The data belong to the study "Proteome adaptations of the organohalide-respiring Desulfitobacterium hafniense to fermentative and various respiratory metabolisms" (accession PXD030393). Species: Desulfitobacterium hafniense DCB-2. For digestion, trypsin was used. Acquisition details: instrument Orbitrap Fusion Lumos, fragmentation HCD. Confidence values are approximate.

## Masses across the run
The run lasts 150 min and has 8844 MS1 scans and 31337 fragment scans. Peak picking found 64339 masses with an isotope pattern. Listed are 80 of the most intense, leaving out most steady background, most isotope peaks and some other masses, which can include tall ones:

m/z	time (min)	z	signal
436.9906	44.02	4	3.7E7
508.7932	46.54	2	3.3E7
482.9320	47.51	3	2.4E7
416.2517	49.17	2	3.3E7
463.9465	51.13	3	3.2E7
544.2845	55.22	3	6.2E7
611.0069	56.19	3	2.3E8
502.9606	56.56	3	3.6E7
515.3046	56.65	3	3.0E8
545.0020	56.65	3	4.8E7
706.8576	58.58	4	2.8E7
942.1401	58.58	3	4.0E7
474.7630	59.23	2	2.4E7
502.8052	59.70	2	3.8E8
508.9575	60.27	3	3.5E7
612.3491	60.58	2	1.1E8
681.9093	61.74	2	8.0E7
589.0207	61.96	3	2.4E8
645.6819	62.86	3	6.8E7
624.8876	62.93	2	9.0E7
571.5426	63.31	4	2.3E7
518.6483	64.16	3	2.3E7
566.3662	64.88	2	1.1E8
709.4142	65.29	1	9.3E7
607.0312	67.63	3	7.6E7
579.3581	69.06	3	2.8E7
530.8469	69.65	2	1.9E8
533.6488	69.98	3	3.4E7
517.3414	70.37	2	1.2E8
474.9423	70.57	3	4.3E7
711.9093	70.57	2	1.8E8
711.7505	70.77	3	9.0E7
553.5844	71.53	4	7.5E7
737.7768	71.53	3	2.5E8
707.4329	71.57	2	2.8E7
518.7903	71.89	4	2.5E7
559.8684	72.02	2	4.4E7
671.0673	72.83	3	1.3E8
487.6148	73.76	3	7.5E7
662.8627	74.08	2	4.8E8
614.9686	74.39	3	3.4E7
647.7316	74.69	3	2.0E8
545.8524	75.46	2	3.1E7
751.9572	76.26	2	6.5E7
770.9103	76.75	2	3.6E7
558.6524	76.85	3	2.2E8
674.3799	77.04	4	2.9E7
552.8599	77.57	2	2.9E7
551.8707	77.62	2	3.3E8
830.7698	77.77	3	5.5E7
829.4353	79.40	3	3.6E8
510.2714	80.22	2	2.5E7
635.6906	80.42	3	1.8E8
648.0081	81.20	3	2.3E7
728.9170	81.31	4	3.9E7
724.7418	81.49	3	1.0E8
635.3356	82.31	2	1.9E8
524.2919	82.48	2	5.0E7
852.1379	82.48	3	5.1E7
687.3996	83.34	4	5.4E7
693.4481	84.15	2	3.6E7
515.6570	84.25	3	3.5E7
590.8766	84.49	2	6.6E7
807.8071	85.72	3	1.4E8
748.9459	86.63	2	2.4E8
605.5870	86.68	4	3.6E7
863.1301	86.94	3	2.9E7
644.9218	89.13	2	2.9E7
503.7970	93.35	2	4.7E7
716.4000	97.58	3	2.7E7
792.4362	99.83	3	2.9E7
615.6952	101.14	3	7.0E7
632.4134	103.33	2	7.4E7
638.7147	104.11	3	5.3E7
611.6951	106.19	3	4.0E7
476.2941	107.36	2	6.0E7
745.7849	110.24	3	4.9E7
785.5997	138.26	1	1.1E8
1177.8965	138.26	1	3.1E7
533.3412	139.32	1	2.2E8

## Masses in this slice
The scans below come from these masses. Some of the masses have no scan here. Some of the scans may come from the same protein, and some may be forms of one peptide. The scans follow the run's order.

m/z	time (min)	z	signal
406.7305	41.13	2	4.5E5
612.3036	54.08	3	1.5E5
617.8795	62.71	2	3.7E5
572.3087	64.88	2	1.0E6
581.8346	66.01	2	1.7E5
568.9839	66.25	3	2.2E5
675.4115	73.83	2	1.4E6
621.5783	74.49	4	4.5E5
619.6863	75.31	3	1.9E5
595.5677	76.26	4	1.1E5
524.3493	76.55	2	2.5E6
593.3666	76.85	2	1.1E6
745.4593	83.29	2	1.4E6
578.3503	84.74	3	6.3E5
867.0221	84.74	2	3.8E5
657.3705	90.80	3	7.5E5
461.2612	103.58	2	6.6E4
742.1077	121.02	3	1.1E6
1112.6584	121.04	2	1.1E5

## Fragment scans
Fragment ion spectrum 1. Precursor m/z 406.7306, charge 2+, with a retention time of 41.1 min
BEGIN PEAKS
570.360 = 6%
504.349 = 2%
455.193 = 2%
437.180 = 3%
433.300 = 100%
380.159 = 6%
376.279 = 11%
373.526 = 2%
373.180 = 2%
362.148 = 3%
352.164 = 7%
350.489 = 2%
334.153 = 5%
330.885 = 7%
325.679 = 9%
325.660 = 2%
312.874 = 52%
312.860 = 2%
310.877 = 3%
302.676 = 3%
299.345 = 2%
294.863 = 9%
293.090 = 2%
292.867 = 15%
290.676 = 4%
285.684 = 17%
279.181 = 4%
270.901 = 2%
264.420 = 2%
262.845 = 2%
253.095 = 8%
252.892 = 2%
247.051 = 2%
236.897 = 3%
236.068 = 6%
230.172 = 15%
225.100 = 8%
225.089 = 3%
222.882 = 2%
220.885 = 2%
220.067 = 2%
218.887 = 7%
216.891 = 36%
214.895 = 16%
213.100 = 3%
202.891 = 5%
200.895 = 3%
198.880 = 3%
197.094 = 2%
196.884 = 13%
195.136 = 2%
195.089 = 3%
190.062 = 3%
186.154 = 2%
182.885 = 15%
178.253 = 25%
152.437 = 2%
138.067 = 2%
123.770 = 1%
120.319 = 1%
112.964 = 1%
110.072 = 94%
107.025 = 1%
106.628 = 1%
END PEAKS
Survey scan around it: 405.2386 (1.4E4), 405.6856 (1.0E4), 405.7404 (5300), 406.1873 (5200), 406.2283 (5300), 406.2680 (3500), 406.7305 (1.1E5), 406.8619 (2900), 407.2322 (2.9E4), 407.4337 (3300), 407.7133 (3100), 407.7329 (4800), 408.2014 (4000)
Peak annotations: none
Candidate: not identified

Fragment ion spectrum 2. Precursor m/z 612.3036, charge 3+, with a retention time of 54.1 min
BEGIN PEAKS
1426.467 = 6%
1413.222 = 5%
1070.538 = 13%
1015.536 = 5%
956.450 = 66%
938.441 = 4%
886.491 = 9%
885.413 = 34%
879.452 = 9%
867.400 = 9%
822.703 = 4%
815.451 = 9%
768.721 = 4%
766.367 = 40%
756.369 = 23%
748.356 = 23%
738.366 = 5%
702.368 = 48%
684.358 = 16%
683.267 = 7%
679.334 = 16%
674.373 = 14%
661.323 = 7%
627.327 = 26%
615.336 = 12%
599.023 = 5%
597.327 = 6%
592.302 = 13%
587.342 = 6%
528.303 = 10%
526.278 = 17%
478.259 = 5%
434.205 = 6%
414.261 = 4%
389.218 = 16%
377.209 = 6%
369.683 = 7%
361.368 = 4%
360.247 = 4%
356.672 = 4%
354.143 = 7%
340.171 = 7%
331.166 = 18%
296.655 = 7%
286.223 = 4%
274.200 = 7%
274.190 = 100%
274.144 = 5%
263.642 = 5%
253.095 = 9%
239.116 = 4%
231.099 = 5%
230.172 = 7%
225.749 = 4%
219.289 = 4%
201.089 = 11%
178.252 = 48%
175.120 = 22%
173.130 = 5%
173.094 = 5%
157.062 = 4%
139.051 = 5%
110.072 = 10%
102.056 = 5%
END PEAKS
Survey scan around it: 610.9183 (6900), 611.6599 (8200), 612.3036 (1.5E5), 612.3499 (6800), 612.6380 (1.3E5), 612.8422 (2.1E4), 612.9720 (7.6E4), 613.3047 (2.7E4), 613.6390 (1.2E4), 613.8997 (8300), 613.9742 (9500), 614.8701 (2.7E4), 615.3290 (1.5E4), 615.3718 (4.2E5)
Peak annotations:
| m/z | ion |
|---|---|
| 175.120 | y(1) +R |
| 274.190 | y(2) +V |
| 389.218 | y(3) +D |
| 526.278 | y(4) +H |
| 263.642 | y(4)(2+) |
| 627.327 | y(5) +T |
| 756.369 | y(6) +E |
| 885.413 | y(7) +E |
| 956.450 | y(8) +A |
| 377.209 | b(1) +[TMT6plex]-M[Oxidation] |
| 478.259 | b(2) +T |
| 592.302 | b(3) +N |
| 679.334 | b(4) +S |
| 766.367 | b(5) +S |
| 879.452 | b(6) +I |
| 738.366 | y(6)-18 |
| 369.683 | y(6)-18(2+) |
| 867.400 | y(7)-18 |
| 434.205 | y(7)-18(2+) |
| 938.441 | y(8)-18 |
| 414.261 | b(2)-64 |
| 528.303 | b(3)-64 |
| 615.336 | b(4)-64 |
| 661.323 | b(4)-18 |
| 702.368 | b(5)-64 |
| 748.356 | b(5)-18 |
| 815.451 | b(6)-64 |
| 886.491 | b(7)-64 |
| 1015.536 | b(8)-64 |
| 173.094 | AE-28 internal |
| 201.089 | AE internal |
| 231.099 | ET internal |
| 239.116 | TH internal |
| 253.095 | HD internal |
| 354.143 | THD internal |
| 102.056 | Imm-E |
| 110.072 | Imm-H |
| 230.172 | cleaved tag |
Candidate: [TMT6plex]-M[Oxidation]TNSSIAEETHDVR (99%)
Source protein: ATP synthase gamma chain (atpG, B8FZ35)

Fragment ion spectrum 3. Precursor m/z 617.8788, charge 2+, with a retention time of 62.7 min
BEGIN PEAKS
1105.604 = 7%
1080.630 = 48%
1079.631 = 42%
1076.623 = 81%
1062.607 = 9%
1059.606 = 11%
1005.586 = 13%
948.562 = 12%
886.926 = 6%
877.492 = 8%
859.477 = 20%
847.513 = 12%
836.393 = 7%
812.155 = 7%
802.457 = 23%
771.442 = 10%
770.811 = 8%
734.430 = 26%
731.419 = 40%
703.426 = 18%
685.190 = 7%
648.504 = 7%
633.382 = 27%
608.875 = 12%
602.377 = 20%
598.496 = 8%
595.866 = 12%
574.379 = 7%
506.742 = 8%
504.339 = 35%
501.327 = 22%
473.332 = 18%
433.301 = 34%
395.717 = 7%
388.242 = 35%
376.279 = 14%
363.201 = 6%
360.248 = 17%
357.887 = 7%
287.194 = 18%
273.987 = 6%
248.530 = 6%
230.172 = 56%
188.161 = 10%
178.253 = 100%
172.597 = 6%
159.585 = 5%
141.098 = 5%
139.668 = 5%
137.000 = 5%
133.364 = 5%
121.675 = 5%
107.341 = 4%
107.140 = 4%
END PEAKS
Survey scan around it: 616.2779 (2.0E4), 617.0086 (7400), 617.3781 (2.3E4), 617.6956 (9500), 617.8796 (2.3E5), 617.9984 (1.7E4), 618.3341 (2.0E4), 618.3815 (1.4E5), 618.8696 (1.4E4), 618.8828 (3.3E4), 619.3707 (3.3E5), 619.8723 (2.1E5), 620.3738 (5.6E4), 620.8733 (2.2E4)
Peak annotations:
| m/z | ion |
|---|---|
| 376.279 | y(1) +K[TMT6plex] |
| 433.301 | y(2) +G |
| 504.339 | y(3) +A |
| 633.382 | y(4) +E |
| 734.430 | y(5) +T |
| 847.513 | y(6) +L |
| 948.562 | y(7) +T |
| 287.194 | b(1) +[TMT6plex]-G |
| 388.242 | b(2) +T |
| 501.327 | b(3) +L |
| 602.377 | b(4) +T |
| 731.419 | b(5) +E |
| 802.457 | b(6) +A |
| 859.477 | b(7) +G |
| 360.248 | a(2) |
| 473.332 | a(3) |
| 574.379 | a(4) |
| 703.426 | a(5) |
| 608.875 | p-18(2+) |
| 230.172 | cleaved tag |
Candidate: [TMT6plex]-GTLTEAGK[TMT6plex] (99%)
Source protein: Glutamine--tRNA ligase (glnS, B8G0E0)

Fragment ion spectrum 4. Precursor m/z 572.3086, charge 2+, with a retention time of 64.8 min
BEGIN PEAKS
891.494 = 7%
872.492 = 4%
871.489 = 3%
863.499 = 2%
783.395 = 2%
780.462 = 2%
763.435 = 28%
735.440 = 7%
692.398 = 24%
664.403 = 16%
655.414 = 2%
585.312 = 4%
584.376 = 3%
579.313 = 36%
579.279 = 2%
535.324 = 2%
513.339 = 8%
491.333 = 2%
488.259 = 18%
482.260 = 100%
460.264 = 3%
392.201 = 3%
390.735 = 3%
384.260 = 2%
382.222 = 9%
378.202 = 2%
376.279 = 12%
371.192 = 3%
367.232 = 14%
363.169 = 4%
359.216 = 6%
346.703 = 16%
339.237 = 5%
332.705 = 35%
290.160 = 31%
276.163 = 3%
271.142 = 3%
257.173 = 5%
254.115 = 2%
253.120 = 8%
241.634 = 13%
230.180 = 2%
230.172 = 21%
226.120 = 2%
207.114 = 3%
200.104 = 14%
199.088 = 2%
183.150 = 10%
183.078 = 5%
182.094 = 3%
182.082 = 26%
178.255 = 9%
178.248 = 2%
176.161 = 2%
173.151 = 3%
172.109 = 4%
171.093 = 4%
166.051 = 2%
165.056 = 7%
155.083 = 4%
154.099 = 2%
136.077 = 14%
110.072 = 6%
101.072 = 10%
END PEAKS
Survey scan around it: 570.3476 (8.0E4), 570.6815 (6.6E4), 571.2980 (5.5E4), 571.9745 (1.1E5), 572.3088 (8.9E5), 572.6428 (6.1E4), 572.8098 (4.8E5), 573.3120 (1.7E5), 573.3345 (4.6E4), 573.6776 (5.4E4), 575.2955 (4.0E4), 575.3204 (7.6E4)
Peak annotations:
| m/z | ion |
|---|---|
| 182.082 | y(1) +Y |
| 253.120 | y(2) +A |
| 367.232 | b(1) +[TMT6plex]-H |
| 482.260 | b(2) +D |
| 579.313 | b(3) +P |
| 692.398 | b(4) +I |
| 346.703 | b(4)(2+) |
| 763.435 | b(5) +A |
| 382.222 | b(5)(2+) |
| 891.494 | b(6) +Q |
| 363.169 | y(3)-18 |
| 339.237 | a(1) |
| 664.403 | a(4) |
| 735.440 | a(5) |
| 863.499 | a(6) |
| 172.109 | AQ-28 internal |
| 200.104 | AQ internal |
| 271.142 | AQA internal |
| 101.072 | Imm-Q |
| 110.072 | Imm-H |
| 136.077 | Imm-Y |
| 230.172 | cleaved tag |
Candidate: [TMT6plex]-HDPIAQAY (99%)
Source protein: Ribosome maturation factor RimP (rimP, B8FR10)

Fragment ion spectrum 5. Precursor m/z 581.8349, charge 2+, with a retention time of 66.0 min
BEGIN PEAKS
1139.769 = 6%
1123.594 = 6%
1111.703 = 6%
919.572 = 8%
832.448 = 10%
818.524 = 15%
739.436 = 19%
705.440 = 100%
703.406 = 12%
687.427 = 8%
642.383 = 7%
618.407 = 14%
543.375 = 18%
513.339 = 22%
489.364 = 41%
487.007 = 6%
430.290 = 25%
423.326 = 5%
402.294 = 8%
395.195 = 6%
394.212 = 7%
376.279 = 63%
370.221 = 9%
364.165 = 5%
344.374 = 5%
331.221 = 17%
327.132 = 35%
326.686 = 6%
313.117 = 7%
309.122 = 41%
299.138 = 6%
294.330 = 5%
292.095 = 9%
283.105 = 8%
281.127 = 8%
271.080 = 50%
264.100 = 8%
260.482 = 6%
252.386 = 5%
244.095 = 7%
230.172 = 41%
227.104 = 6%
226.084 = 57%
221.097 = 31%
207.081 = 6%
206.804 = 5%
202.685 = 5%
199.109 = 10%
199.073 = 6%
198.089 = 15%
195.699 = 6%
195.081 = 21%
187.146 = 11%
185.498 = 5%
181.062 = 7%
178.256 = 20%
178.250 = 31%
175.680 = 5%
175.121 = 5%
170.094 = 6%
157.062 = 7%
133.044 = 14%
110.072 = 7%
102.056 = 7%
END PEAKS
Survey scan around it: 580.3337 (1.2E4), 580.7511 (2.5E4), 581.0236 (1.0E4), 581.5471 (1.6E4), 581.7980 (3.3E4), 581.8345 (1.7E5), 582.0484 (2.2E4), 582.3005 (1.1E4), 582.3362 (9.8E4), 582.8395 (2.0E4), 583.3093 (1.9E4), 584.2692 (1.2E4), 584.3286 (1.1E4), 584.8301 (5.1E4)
Peak annotations:
| m/z | ion |
|---|---|
| 376.279 | y(1) +K[TMT6plex] |
| 489.364 | y(2) +L |
| 618.407 | y(3) +E |
| 705.440 | y(4) +S |
| 818.524 | y(5) +I |
| 919.572 | y(6) +T |
| 244.095 | b(2) +[Acetyl]-SN |
| 687.427 | y(4)-18 |
| 226.084 | b(2)-18 |
| 327.132 | b(3)-18 |
| 102.056 | a(1) |
| 230.172 | cleaved tag |
Candidate: [Acetyl]-SNTISELK[TMT6plex] (99%)
Source protein: FAD linked oxidase domain protein (Dhaf_4383, B8FVI6)

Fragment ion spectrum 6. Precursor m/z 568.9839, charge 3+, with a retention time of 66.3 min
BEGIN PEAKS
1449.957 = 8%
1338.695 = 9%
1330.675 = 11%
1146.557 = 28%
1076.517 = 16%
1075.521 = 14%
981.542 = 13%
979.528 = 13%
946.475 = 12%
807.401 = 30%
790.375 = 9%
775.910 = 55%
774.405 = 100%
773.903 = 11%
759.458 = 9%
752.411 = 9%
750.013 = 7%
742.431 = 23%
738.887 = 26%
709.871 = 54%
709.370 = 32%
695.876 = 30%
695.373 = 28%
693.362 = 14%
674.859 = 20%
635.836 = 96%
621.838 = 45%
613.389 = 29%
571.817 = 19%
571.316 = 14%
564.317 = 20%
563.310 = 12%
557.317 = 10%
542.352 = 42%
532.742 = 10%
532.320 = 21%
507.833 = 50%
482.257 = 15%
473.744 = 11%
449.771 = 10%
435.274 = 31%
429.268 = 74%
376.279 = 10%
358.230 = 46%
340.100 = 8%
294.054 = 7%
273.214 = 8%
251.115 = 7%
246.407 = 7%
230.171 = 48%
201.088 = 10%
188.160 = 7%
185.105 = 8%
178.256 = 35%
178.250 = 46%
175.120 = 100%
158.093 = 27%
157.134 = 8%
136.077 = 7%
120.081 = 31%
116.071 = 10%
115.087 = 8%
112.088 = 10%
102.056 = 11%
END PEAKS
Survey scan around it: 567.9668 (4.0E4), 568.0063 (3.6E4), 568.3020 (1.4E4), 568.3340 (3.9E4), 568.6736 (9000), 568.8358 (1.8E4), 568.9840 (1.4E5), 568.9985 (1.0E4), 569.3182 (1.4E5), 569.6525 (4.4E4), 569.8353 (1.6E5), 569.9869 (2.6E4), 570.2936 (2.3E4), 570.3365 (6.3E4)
Peak annotations:
| m/z | ion |
|---|---|
| 175.120 | y(1) +R |
| 435.274 | y(3) +FI |
| 564.317 | y(4) +E |
| 693.362 | y(5) +E |
| 807.401 | y(6) +N |
| 482.257 | y(7)(2+) +R |
| 358.230 | b(1) +[TMT6plex]-Q |
| 429.268 | b(2) +A |
| 542.352 | b(3) +I |
| 613.389 | b(4) +A |
| 742.431 | b(5) +E |
| 449.771 | b(6)(2+) +R |
| 571.316 | b(8)(2+) +NE |
| 635.836 | b(9)(2+) +E |
| 709.370 | b(10)(2+) +F |
| 158.093 | y(1)-17 |
| 790.375 | y(6)-17 |
| 946.475 | y(7)-17 |
| 473.744 | y(7)-17(2+) |
| 1075.521 | y(8)-17 |
| 1146.557 | y(9)-17 |
| 1330.675 | y(11)-17 |
| 563.310 | p-17(3+) |
| 201.088 | AE internal |
| 102.056 | Imm-E |
| 112.088 | Imm-R-17 |
| 120.081 | Imm-F |
| 230.171 | cleaved tag |
| 571.817 | b(8)(2+) isotope |
| 709.871 | b(10)(2+) isotope |
| 1076.517 | y(8)-17 isotope |
Candidate: [TMT6plex]-QAIAERNEEFIR (99%)
Source protein: Dihydropteroate synthase DHPS (Dhaf_3883, B8FSB1)

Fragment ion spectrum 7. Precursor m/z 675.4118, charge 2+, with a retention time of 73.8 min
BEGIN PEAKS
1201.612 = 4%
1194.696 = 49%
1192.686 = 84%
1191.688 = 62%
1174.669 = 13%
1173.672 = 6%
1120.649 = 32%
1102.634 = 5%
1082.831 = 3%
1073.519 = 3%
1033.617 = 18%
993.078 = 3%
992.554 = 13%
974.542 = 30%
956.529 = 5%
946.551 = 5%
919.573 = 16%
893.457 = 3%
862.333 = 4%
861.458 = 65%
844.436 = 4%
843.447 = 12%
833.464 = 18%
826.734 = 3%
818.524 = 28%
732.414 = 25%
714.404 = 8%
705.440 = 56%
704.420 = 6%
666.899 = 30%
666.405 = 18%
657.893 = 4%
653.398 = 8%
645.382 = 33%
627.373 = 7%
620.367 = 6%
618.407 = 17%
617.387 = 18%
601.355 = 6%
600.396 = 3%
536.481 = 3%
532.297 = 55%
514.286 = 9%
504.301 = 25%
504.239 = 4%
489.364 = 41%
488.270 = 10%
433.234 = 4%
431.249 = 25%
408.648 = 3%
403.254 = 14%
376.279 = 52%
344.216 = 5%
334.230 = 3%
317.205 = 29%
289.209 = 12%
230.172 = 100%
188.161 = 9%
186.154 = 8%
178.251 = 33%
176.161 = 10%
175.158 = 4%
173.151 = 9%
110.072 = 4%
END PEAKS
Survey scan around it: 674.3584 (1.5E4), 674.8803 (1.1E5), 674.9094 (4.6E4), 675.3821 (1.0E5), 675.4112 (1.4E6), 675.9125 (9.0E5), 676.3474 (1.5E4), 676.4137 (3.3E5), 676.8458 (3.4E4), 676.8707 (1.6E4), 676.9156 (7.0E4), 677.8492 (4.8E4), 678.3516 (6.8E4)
Against scan 5, the neutral mass is about 187.15 Da heavier. The peaks in common include that scan's y(1), y(2), y(3), y(4), y(5) and y(6). Moved by the same mass: that scan's b(2) to 431.249.
Peak annotations:
| m/z | ion |
|---|---|
| 376.279 | y(1) +K[TMT6plex] |
| 489.364 | y(2) +L |
| 618.407 | y(3) +E |
| 705.440 | y(4) +S |
| 818.524 | y(5) +I |
| 919.573 | y(6) +T |
| 1033.617 | y(7) +N |
| 317.205 | b(1) +[TMT6plex]-S |
| 431.249 | b(2) +N |
| 532.297 | b(3) +T |
| 645.382 | b(4) +I |
| 732.414 | b(5) +S |
| 861.458 | b(6) +E |
| 974.542 | b(7) +L |
| 600.396 | y(3)-18 |
| 344.216 | y(4)-18(2+) |
| 514.286 | b(3)-18 |
| 627.373 | b(4)-18 |
| 714.404 | b(5)-18 |
| 843.447 | b(6)-18 |
| 844.436 | b(6)-17 |
| 956.529 | b(7)-18 |
| 289.209 | a(1) |
| 403.254 | a(2) |
| 504.301 | a(3) |
| 617.387 | a(4) |
| 704.420 | a(5) |
| 833.464 | a(6) |
| 946.551 | a(7) |
| 666.405 | p-18(2+) |
| 666.899 | p-17(2+) |
| 230.172 | cleaved tag |
Candidate: [TMT6plex]-SNTISELK[TMT6plex] (99%)
Source protein: FAD linked oxidase domain protein (Dhaf_4383, B8FVI6)

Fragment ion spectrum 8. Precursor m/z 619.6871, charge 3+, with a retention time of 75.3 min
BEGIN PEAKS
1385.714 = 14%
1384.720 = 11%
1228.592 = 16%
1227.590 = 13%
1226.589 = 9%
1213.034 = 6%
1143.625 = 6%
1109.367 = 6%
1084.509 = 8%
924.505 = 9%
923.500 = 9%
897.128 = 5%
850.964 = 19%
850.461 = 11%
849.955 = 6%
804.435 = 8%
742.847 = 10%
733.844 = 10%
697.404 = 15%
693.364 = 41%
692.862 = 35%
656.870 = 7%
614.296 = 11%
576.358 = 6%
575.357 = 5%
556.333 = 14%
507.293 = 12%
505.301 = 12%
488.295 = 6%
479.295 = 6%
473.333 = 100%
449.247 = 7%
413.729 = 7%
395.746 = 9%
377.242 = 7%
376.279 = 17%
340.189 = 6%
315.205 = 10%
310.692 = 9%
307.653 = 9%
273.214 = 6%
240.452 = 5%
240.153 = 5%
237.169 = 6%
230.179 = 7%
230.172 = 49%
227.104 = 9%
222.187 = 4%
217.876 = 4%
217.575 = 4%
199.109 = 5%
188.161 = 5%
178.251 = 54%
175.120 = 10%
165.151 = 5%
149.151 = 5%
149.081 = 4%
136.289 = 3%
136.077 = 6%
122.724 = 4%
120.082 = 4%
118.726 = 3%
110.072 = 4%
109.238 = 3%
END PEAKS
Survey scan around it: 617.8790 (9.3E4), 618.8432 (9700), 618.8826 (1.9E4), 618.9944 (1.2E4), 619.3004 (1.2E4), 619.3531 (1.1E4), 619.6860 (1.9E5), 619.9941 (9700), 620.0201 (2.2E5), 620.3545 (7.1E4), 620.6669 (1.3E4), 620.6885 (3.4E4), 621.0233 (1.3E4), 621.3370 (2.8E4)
Peak annotations:
| m/z | ion |
|---|---|
| 376.279 | y(1) +K[TMT6plex] |
| 473.333 | y(2) +P |
| 237.169 | y(2)(2+) |
| 804.435 | y(5) +ESD |
| 1143.625 | y(8) +PEL |
| 1384.720 | b(10) |
| 692.862 | b(10)(2+) |
| 697.404 | b(4)-17 |
| 923.500 | b(6)-17 |
| 273.214 | a(1) |
| 340.189 | PEL internal |
| 230.172 | cleaved tag |
| 693.364 | b(10)(2+) isotope |
| 924.505 | b(6)-17 isotope |
| 1385.714 | b(10) isotope |
Candidate: [TMT6plex]-AWARPELESDPK[TMT6plex] (90%)
Source protein: tRNA (guanine-N(7)-)-methyltransferase (trmB, B8G1D7)

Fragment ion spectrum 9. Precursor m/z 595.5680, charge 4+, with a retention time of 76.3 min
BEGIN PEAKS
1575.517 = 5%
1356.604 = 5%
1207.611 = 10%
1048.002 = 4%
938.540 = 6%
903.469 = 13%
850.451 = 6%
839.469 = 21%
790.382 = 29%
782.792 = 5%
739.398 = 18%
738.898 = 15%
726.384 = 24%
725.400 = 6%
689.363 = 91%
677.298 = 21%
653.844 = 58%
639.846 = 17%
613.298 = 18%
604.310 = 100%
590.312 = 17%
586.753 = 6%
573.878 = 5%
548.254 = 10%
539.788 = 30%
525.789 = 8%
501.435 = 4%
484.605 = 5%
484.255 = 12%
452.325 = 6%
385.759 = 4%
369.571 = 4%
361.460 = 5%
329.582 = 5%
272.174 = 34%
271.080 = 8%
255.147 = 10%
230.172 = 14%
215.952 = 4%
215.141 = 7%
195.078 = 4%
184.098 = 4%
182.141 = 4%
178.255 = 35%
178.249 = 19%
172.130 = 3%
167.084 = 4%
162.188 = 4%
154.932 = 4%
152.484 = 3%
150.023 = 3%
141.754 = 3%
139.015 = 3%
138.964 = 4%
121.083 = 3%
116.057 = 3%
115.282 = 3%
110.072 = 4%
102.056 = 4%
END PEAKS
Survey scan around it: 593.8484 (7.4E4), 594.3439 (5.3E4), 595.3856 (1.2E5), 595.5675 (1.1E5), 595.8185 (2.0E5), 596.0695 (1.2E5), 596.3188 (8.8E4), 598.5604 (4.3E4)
Peak annotations:
| m/z | ion |
|---|---|
| 272.174 | y(2) +PR |
| 548.254 | y(4) +M[Oxidation]E |
| 677.298 | y(5) +E |
| 790.382 | y(6) +L |
| 903.469 | y(7) +L |
| 539.788 | b(8)(2+) |
| 1207.611 | b(9) +E |
| 604.310 | b(9)(2+) |
| 653.844 | b(10)(2+) +V |
| 689.363 | b(11)(2+) +A |
| 738.898 | b(12)(2+) +V |
| 255.147 | y(2)-17 |
| 484.255 | y(4)-64 |
| 613.298 | y(5)-64 |
| 726.384 | y(6)-64 |
| 839.469 | y(7)-64 |
| 938.540 | y(8)-64 |
| 102.056 | Imm-E |
| 110.072 | Imm-H |
| 230.172 | cleaved tag |
| 739.398 | b(12)(2+) isotope |
Candidate: [TMT6plex]-HGRPASNEEVAVLLEM[Oxidation]EPR (99%)
Source protein: RNA polymerase, sigma 28 subunit, FliA/WhiG (Dhaf_4127, B8FTP4)

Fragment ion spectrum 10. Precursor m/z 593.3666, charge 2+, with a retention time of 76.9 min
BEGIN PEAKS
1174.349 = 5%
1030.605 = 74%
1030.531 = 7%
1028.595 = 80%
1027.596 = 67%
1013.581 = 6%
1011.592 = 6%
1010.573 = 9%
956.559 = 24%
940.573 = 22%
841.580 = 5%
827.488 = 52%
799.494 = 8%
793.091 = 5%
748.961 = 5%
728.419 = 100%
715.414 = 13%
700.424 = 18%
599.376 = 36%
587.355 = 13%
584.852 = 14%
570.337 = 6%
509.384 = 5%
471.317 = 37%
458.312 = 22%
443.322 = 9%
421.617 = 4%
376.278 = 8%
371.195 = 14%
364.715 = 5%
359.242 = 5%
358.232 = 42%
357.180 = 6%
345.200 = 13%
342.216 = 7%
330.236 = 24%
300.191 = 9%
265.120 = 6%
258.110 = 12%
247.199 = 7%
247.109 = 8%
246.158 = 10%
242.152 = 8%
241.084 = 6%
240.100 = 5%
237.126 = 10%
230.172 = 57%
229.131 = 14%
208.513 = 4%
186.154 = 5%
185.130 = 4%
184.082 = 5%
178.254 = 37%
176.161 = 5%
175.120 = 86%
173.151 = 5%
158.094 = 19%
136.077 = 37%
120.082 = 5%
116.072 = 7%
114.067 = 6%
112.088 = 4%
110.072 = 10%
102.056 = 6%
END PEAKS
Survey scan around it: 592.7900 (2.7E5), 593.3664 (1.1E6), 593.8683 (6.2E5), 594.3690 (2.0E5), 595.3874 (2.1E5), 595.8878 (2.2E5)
Peak annotations:
| m/z | ion |
|---|---|
| 175.120 | y(1) +R |
| 246.158 | y(2) +A |
| 359.242 | y(3) +L |
| 458.312 | y(4) +V |
| 587.355 | y(5) +E |
| 715.414 | y(6) +Q |
| 358.232 | b(1) +[TMT6plex]-Q |
| 471.317 | b(2) +L |
| 599.376 | b(3) +Q |
| 728.419 | b(4) +E |
| 827.488 | b(5) +V |
| 940.573 | b(6) +L |
| 158.094 | y(1)-17 |
| 229.131 | y(2)-17 |
| 342.216 | y(3)-17 |
| 330.236 | a(1) |
| 443.322 | a(2) |
| 700.424 | a(4) |
| 799.494 | a(5) |
| 584.852 | p-17(2+) |
| 185.130 | LA internal |
| 240.100 | QE-18 internal |
| 242.152 | LQ internal |
| 258.110 | QE internal |
| 357.180 | QEV internal |
| 371.195 | LQE internal |
| 102.056 | Imm-E |
| 112.088 | Imm-R-17 |
| 230.172 | cleaved tag |
Candidate: [TMT6plex]-QLQEVLAR (99%)
Source protein: ATP synthase gamma chain (atpG, B8FZ35)

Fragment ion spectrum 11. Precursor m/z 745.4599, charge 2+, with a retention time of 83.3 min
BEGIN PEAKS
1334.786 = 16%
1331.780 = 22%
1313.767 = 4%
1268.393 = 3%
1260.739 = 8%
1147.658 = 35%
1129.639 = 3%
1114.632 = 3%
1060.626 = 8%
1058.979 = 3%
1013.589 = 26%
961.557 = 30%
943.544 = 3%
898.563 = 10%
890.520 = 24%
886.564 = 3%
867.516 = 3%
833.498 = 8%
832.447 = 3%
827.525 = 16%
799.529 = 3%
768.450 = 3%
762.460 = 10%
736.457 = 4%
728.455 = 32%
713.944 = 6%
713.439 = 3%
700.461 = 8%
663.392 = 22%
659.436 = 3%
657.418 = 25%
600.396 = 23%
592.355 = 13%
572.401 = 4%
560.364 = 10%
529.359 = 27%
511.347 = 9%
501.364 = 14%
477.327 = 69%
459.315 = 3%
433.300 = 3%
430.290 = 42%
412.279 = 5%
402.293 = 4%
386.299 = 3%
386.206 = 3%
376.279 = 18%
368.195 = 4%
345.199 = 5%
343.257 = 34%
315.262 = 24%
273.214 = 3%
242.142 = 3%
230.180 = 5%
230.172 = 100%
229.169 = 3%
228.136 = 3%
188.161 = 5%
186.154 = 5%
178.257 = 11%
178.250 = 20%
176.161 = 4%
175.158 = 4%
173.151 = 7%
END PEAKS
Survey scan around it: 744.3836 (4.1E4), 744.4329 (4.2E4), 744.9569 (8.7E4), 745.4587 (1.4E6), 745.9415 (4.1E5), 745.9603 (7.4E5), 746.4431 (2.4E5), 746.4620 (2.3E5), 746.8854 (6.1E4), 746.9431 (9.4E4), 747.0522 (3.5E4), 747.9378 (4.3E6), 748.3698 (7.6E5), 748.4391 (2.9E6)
Peak annotations:
| m/z | ion |
|---|---|
| 376.279 | y(1) +K[TMT6plex] |
| 477.327 | y(2) +T |
| 592.355 | y(3) +D |
| 663.392 | y(4) +A |
| 762.460 | y(5) +V |
| 833.498 | y(6) +A |
| 890.520 | y(7) +G |
| 961.557 | y(8) +A |
| 1060.626 | y(9) +V |
| 1147.658 | y(10) +S |
| 343.257 | b(1) +[TMT6plex]-I |
| 430.290 | b(2) +S |
| 529.359 | b(3) +V |
| 600.396 | b(4) +A |
| 657.418 | b(5) +G |
| 728.455 | b(6) +A |
| 827.525 | b(7) +V |
| 898.563 | b(8) +A |
| 1013.589 | b(9) +D |
| 1114.632 | b(10) +T |
| 459.315 | y(2)-18 |
| 943.544 | y(8)-18 |
| 1129.639 | y(10)-18 |
| 412.279 | b(2)-18 |
| 511.347 | b(3)-18 |
| 315.262 | a(1) |
| 402.293 | a(2) |
| 501.364 | a(3) |
| 572.401 | a(4) |
| 700.461 | a(6) |
| 799.529 | a(7) |
| 736.457 | p-18(2+) |
| 228.136 | VAG internal |
| 230.172 | cleaved tag |
Candidate: [TMT6plex]-ISVAGAVADTK[TMT6plex] (99%)
Source protein: FAD linked oxidase domain protein (Dhaf_4383, B8FVI6)

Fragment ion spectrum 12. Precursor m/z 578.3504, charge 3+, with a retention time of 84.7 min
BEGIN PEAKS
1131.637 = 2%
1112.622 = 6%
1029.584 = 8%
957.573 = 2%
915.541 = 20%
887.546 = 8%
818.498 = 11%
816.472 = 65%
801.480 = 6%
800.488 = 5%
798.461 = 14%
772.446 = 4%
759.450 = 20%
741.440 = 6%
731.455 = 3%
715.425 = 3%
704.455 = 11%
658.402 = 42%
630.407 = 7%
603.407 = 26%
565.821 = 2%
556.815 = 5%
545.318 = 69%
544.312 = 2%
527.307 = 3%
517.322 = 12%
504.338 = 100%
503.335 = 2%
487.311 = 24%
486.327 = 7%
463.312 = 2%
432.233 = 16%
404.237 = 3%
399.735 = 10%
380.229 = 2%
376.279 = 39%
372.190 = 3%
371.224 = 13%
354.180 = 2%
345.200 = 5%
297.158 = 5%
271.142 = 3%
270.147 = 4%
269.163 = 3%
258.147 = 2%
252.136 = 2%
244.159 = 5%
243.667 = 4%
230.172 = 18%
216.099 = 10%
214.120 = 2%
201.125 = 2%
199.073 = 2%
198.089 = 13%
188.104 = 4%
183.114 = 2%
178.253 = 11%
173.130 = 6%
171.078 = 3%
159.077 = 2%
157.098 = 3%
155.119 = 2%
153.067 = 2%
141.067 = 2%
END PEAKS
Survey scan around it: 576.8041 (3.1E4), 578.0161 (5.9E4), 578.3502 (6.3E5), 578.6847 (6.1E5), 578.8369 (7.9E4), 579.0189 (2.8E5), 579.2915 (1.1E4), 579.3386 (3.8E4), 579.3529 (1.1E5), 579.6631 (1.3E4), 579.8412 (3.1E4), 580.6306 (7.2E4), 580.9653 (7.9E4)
Peak annotations:
| m/z | ion |
|---|---|
| 376.279 | y(1) +K[TMT6plex] |
| 504.338 | y(2) +Q |
| 603.407 | y(3) +V |
| 704.455 | y(4) +T |
| 818.498 | y(5) +N |
| 345.200 | b(1) +[TMT6plex]-D |
| 432.233 | b(2) +S |
| 545.318 | b(3) +L |
| 658.402 | b(4) +I |
| 759.450 | b(5) +T |
| 816.472 | b(6) +G |
| 915.541 | b(7) +V |
| 1029.584 | b(8) +N |
| 486.327 | y(2)-18 |
| 487.311 | y(2)-17 |
| 244.159 | y(2)-17(2+) |
| 800.488 | y(5)-18 |
| 801.480 | y(5)-17 |
| 527.307 | b(3)-18 |
| 741.440 | b(5)-18 |
| 798.461 | b(6)-18 |
| 1112.622 | b(9)-18 |
| 404.237 | a(2) |
| 517.322 | a(3) |
| 630.407 | a(4) |
| 731.455 | a(5) |
| 887.546 | a(7) |
| 141.067 | TG-18 internal |
| 157.098 | GV internal |
| 159.077 | TG internal |
| 173.130 | SL-28 internal |
| 183.114 | SL-18 internal |
| 188.104 | NT-28 internal |
| 198.089 | NT-18 internal |
| 201.125 | SL internal |
| 214.120 | VN internal |
| 216.099 | NT internal |
| 258.147 | TGV internal |
| 271.142 | GVN internal |
| 372.190 | TGVN internal |
| 230.172 | cleaved tag |
Candidate: [TMT6plex]-DSLITGVNTVQK[TMT6plex] (99%)
Source protein: Beta sliding clamp (Dhaf_0002, B8FXW7)

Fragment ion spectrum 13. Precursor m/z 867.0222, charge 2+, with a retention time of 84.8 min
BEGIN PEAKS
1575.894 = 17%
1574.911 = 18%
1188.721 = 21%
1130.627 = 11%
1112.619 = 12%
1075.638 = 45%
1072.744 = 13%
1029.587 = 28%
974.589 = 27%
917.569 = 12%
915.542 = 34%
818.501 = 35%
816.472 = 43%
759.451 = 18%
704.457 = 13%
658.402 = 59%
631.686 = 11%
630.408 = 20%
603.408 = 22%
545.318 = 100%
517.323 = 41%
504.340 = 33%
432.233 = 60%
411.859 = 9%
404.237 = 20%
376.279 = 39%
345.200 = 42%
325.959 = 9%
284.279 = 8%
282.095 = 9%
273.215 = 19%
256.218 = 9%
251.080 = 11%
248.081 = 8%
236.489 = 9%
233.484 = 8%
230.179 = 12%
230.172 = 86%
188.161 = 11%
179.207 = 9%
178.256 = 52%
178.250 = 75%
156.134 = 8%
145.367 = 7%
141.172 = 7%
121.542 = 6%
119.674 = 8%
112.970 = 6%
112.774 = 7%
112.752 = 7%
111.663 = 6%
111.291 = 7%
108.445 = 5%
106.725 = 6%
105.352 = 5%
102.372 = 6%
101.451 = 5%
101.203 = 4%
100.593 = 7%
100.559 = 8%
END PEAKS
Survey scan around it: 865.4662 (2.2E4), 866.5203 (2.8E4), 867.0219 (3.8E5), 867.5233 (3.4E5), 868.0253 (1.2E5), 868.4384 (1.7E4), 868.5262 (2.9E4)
The same neutral mass as scan 12, at another charge and at about the same time. Recurring here: scan 12's b(6), b(7), b(8), y(1), y(2), y(3), y(4) and y(5).
Peak annotations:
| m/z | ion |
|---|---|
| 376.279 | y(1) +K[TMT6plex] |
| 504.340 | y(2) +Q |
| 603.408 | y(3) +V |
| 704.457 | y(4) +T |
| 818.501 | y(5) +N |
| 917.569 | y(6) +V |
| 974.589 | y(7) +G |
| 1075.638 | y(8) +T |
| 1188.721 | y(9) +I |
| 345.200 | b(1) +[TMT6plex]-D |
| 432.233 | b(2) +S |
| 545.318 | b(3) +L |
| 658.402 | b(4) +I |
| 759.451 | b(5) +T |
| 816.472 | b(6) +G |
| 915.542 | b(7) +V |
| 1029.587 | b(8) +N |
| 1130.627 | b(9) +T |
| 1112.619 | b(9)-18 |
| 404.237 | a(2) |
| 517.323 | a(3) |
| 630.408 | a(4) |
| 230.172 | cleaved tag |
Candidate: [TMT6plex]-DSLITGVNTVQK[TMT6plex] (99%)
Source protein: Beta sliding clamp (Dhaf_0002, B8FXW7)

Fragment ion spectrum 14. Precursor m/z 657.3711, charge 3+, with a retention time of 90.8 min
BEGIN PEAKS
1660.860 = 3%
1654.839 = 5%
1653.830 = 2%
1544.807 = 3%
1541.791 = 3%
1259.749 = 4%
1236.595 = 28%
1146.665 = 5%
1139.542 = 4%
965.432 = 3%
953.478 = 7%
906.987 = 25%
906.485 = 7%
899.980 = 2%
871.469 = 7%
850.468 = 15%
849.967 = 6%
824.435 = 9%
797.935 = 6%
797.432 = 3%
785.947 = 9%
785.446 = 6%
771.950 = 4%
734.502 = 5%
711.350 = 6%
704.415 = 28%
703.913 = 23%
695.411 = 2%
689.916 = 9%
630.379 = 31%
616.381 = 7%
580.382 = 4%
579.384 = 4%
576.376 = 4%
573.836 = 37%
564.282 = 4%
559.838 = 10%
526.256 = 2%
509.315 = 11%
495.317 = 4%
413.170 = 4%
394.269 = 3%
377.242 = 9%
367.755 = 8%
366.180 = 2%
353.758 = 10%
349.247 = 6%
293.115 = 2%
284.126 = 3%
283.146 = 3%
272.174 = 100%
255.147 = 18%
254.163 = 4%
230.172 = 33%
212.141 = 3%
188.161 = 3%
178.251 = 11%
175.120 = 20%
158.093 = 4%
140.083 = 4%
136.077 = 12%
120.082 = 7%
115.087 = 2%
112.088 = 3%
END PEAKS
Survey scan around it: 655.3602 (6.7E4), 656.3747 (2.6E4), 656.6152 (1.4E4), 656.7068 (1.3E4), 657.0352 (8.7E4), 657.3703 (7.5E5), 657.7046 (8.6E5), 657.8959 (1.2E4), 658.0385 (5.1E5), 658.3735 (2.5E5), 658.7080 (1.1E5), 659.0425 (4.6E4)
Peak annotations:
| m/z | ion |
|---|---|
| 175.120 | y(1) +R |
| 272.174 | y(2) +P |
| 564.282 | y(4) +YE |
| 711.350 | y(5) +F |
| 824.435 | y(6) +L |
| 953.478 | y(7) +E |
| 1139.542 | y(9) +GE |
| 1236.595 | y(10) +P |
| 797.432 | y(11)(2+) +K[TMT6plex] |
| 377.242 | b(1) +[TMT6plex]-F |
| 734.502 | b(2) +K[TMT6plex] |
| 367.755 | b(2)(2+) |
| 509.315 | b(5)(2+) +PGE |
| 1146.665 | b(6) +E |
| 573.836 | b(6)(2+) |
| 1259.749 | b(7) +L |
| 630.379 | b(7)(2+) |
| 703.913 | b(8)(2+) +F |
| 785.446 | b(9)(2+) +Y |
| 849.967 | b(10)(2+) +E |
| 158.093 | y(1)-17 |
| 254.163 | y(2)-18 |
| 255.147 | y(2)-17 |
| 349.247 | a(1) |
| 284.126 | PGE internal |
| 293.115 | YE internal |
| 413.170 | PGEE internal |
| 526.256 | PGEEL internal |
| 112.088 | Imm-R-17 |
| 120.082 | Imm-F |
| 136.077 | Imm-Y |
| 230.172 | cleaved tag |
| 704.415 | b(8)(2+) isotope |
| 785.947 | b(9)(2+) isotope |
Candidate: [TMT6plex]-FK[TMT6plex]PGEELFYEPR (99%)
Source protein: ATP-dependent helicase/deoxyribonuclease subunit B (addB, B8FXD8)

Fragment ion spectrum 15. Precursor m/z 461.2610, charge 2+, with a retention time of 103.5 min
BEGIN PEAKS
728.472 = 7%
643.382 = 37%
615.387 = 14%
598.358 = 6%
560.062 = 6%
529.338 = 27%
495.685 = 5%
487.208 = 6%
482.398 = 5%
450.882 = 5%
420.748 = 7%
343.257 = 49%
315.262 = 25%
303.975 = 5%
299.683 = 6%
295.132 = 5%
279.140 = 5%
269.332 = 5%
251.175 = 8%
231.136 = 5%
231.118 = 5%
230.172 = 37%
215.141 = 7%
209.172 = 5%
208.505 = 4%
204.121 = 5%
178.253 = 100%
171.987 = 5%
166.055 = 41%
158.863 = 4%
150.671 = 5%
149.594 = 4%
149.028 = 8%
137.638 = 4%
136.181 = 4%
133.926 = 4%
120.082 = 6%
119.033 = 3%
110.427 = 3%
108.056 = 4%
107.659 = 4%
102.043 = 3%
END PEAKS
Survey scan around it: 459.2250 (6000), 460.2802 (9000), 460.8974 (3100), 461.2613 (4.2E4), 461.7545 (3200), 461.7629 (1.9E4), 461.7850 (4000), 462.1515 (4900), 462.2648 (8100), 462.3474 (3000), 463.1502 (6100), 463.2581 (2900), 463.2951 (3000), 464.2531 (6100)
Peak annotations: none
Candidate: not identified

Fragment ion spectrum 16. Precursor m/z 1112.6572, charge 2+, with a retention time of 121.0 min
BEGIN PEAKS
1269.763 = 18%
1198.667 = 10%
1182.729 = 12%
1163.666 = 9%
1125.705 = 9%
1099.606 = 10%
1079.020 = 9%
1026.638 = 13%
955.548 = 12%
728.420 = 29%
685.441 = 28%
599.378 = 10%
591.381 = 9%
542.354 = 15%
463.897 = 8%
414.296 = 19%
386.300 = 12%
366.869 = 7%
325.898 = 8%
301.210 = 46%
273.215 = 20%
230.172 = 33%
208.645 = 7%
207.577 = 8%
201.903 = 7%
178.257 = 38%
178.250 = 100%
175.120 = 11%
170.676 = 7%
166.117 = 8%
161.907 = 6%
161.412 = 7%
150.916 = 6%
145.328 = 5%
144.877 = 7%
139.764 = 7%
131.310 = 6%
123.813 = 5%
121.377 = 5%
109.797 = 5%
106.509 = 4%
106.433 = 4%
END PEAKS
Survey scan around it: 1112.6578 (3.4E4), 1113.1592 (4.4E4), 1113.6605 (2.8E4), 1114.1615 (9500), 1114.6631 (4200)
Peak annotations:
| m/z | ion |
|---|---|
| 175.120 | y(1) +R |
| 685.441 | y(7) |
| 1026.638 | y(10) +VIE |
| 1125.705 | y(11) +V |
| 1182.729 | y(12) +G |
| 1269.763 | y(13) +S |
| 301.210 | b(1) +[TMT6plex]-A |
| 414.296 | b(2) +I |
| 542.354 | b(3) +Q |
| 599.378 | b(4) +G |
| 728.420 | b(5) +E |
| 955.548 | b(7) +LN |
| 1099.606 | b(9) +SG |
| 1198.667 | b(10) +V |
| 273.215 | a(1) |
| 386.300 | a(2) |
| 230.172 | cleaved tag |
Candidate: [TMT6plex]-AIQGELNSGVVIEGLLGVAR (99%)
Source protein: FAD linked oxidase domain protein (Dhaf_4383, B8FVI6)

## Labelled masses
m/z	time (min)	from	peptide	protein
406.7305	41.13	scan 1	no label	-
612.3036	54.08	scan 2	[TMT6plex]-M[Oxidation]TNSSIAEETHDVR	atpG
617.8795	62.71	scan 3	[TMT6plex]-GTLTEAGK[TMT6plex]	glnS
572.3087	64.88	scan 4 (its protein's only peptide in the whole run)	[TMT6plex]-HDPIAQAY	rimP (rests on one peptide)
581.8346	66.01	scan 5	[Acetyl]-SNTISELK[TMT6plex]	FAD linked oxidase domain protein (B8FVI6)
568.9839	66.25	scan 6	[TMT6plex]-QAIAERNEEFIR	Dihydropteroate synthase DHPS (B8FSB1)
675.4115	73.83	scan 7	[TMT6plex]-SNTISELK[TMT6plex]	FAD linked oxidase domain protein (B8FVI6)
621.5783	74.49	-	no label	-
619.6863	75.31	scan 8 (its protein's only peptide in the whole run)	[TMT6plex]-AWARPELESDPK[TMT6plex]	trmB (rests on one peptide)
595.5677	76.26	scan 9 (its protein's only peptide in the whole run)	[TMT6plex]-HGRPASNEEVAVLLEM[Oxidation]EPR	RNA polymerase, sigma 28 subunit, FliA/WhiG (B8FTP4) (rests on one peptide)
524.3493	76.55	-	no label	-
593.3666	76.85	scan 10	[TMT6plex]-QLQEVLAR	atpG
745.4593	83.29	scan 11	[TMT6plex]-ISVAGAVADTK[TMT6plex]	FAD linked oxidase domain protein (B8FVI6)
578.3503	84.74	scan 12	[TMT6plex]-DSLITGVNTVQK[TMT6plex]	Beta sliding clamp (B8FXW7)
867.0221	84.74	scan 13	[TMT6plex]-DSLITGVNTVQK[TMT6plex]	Beta sliding clamp (B8FXW7)
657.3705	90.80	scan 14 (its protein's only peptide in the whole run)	[TMT6plex]-FK[TMT6plex]PGEELFYEPR	addB (rests on one peptide)
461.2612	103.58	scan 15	no label	-
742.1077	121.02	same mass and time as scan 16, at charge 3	[TMT6plex]-AIQGELNSGVVIEGLLGVAR	FAD linked oxidase domain protein (B8FVI6)
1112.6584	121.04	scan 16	[TMT6plex]-AIQGELNSGVVIEGLLGVAR	FAD linked oxidase domain protein (B8FVI6)

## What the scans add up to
- Scans 2 and 10: 2 peptides of ATP synthase gamma chain (atpG, B8FZ35). These scans cover residues 48-55 and 98-111 of its 281 residues.
- Scans 5, 7, 11 and 16: 3 peptides of FAD linked oxidase domain protein (Dhaf_4383, B8FVI6). These scans cover residues 2-9, 60-70 and 337-356 of its 430 residues.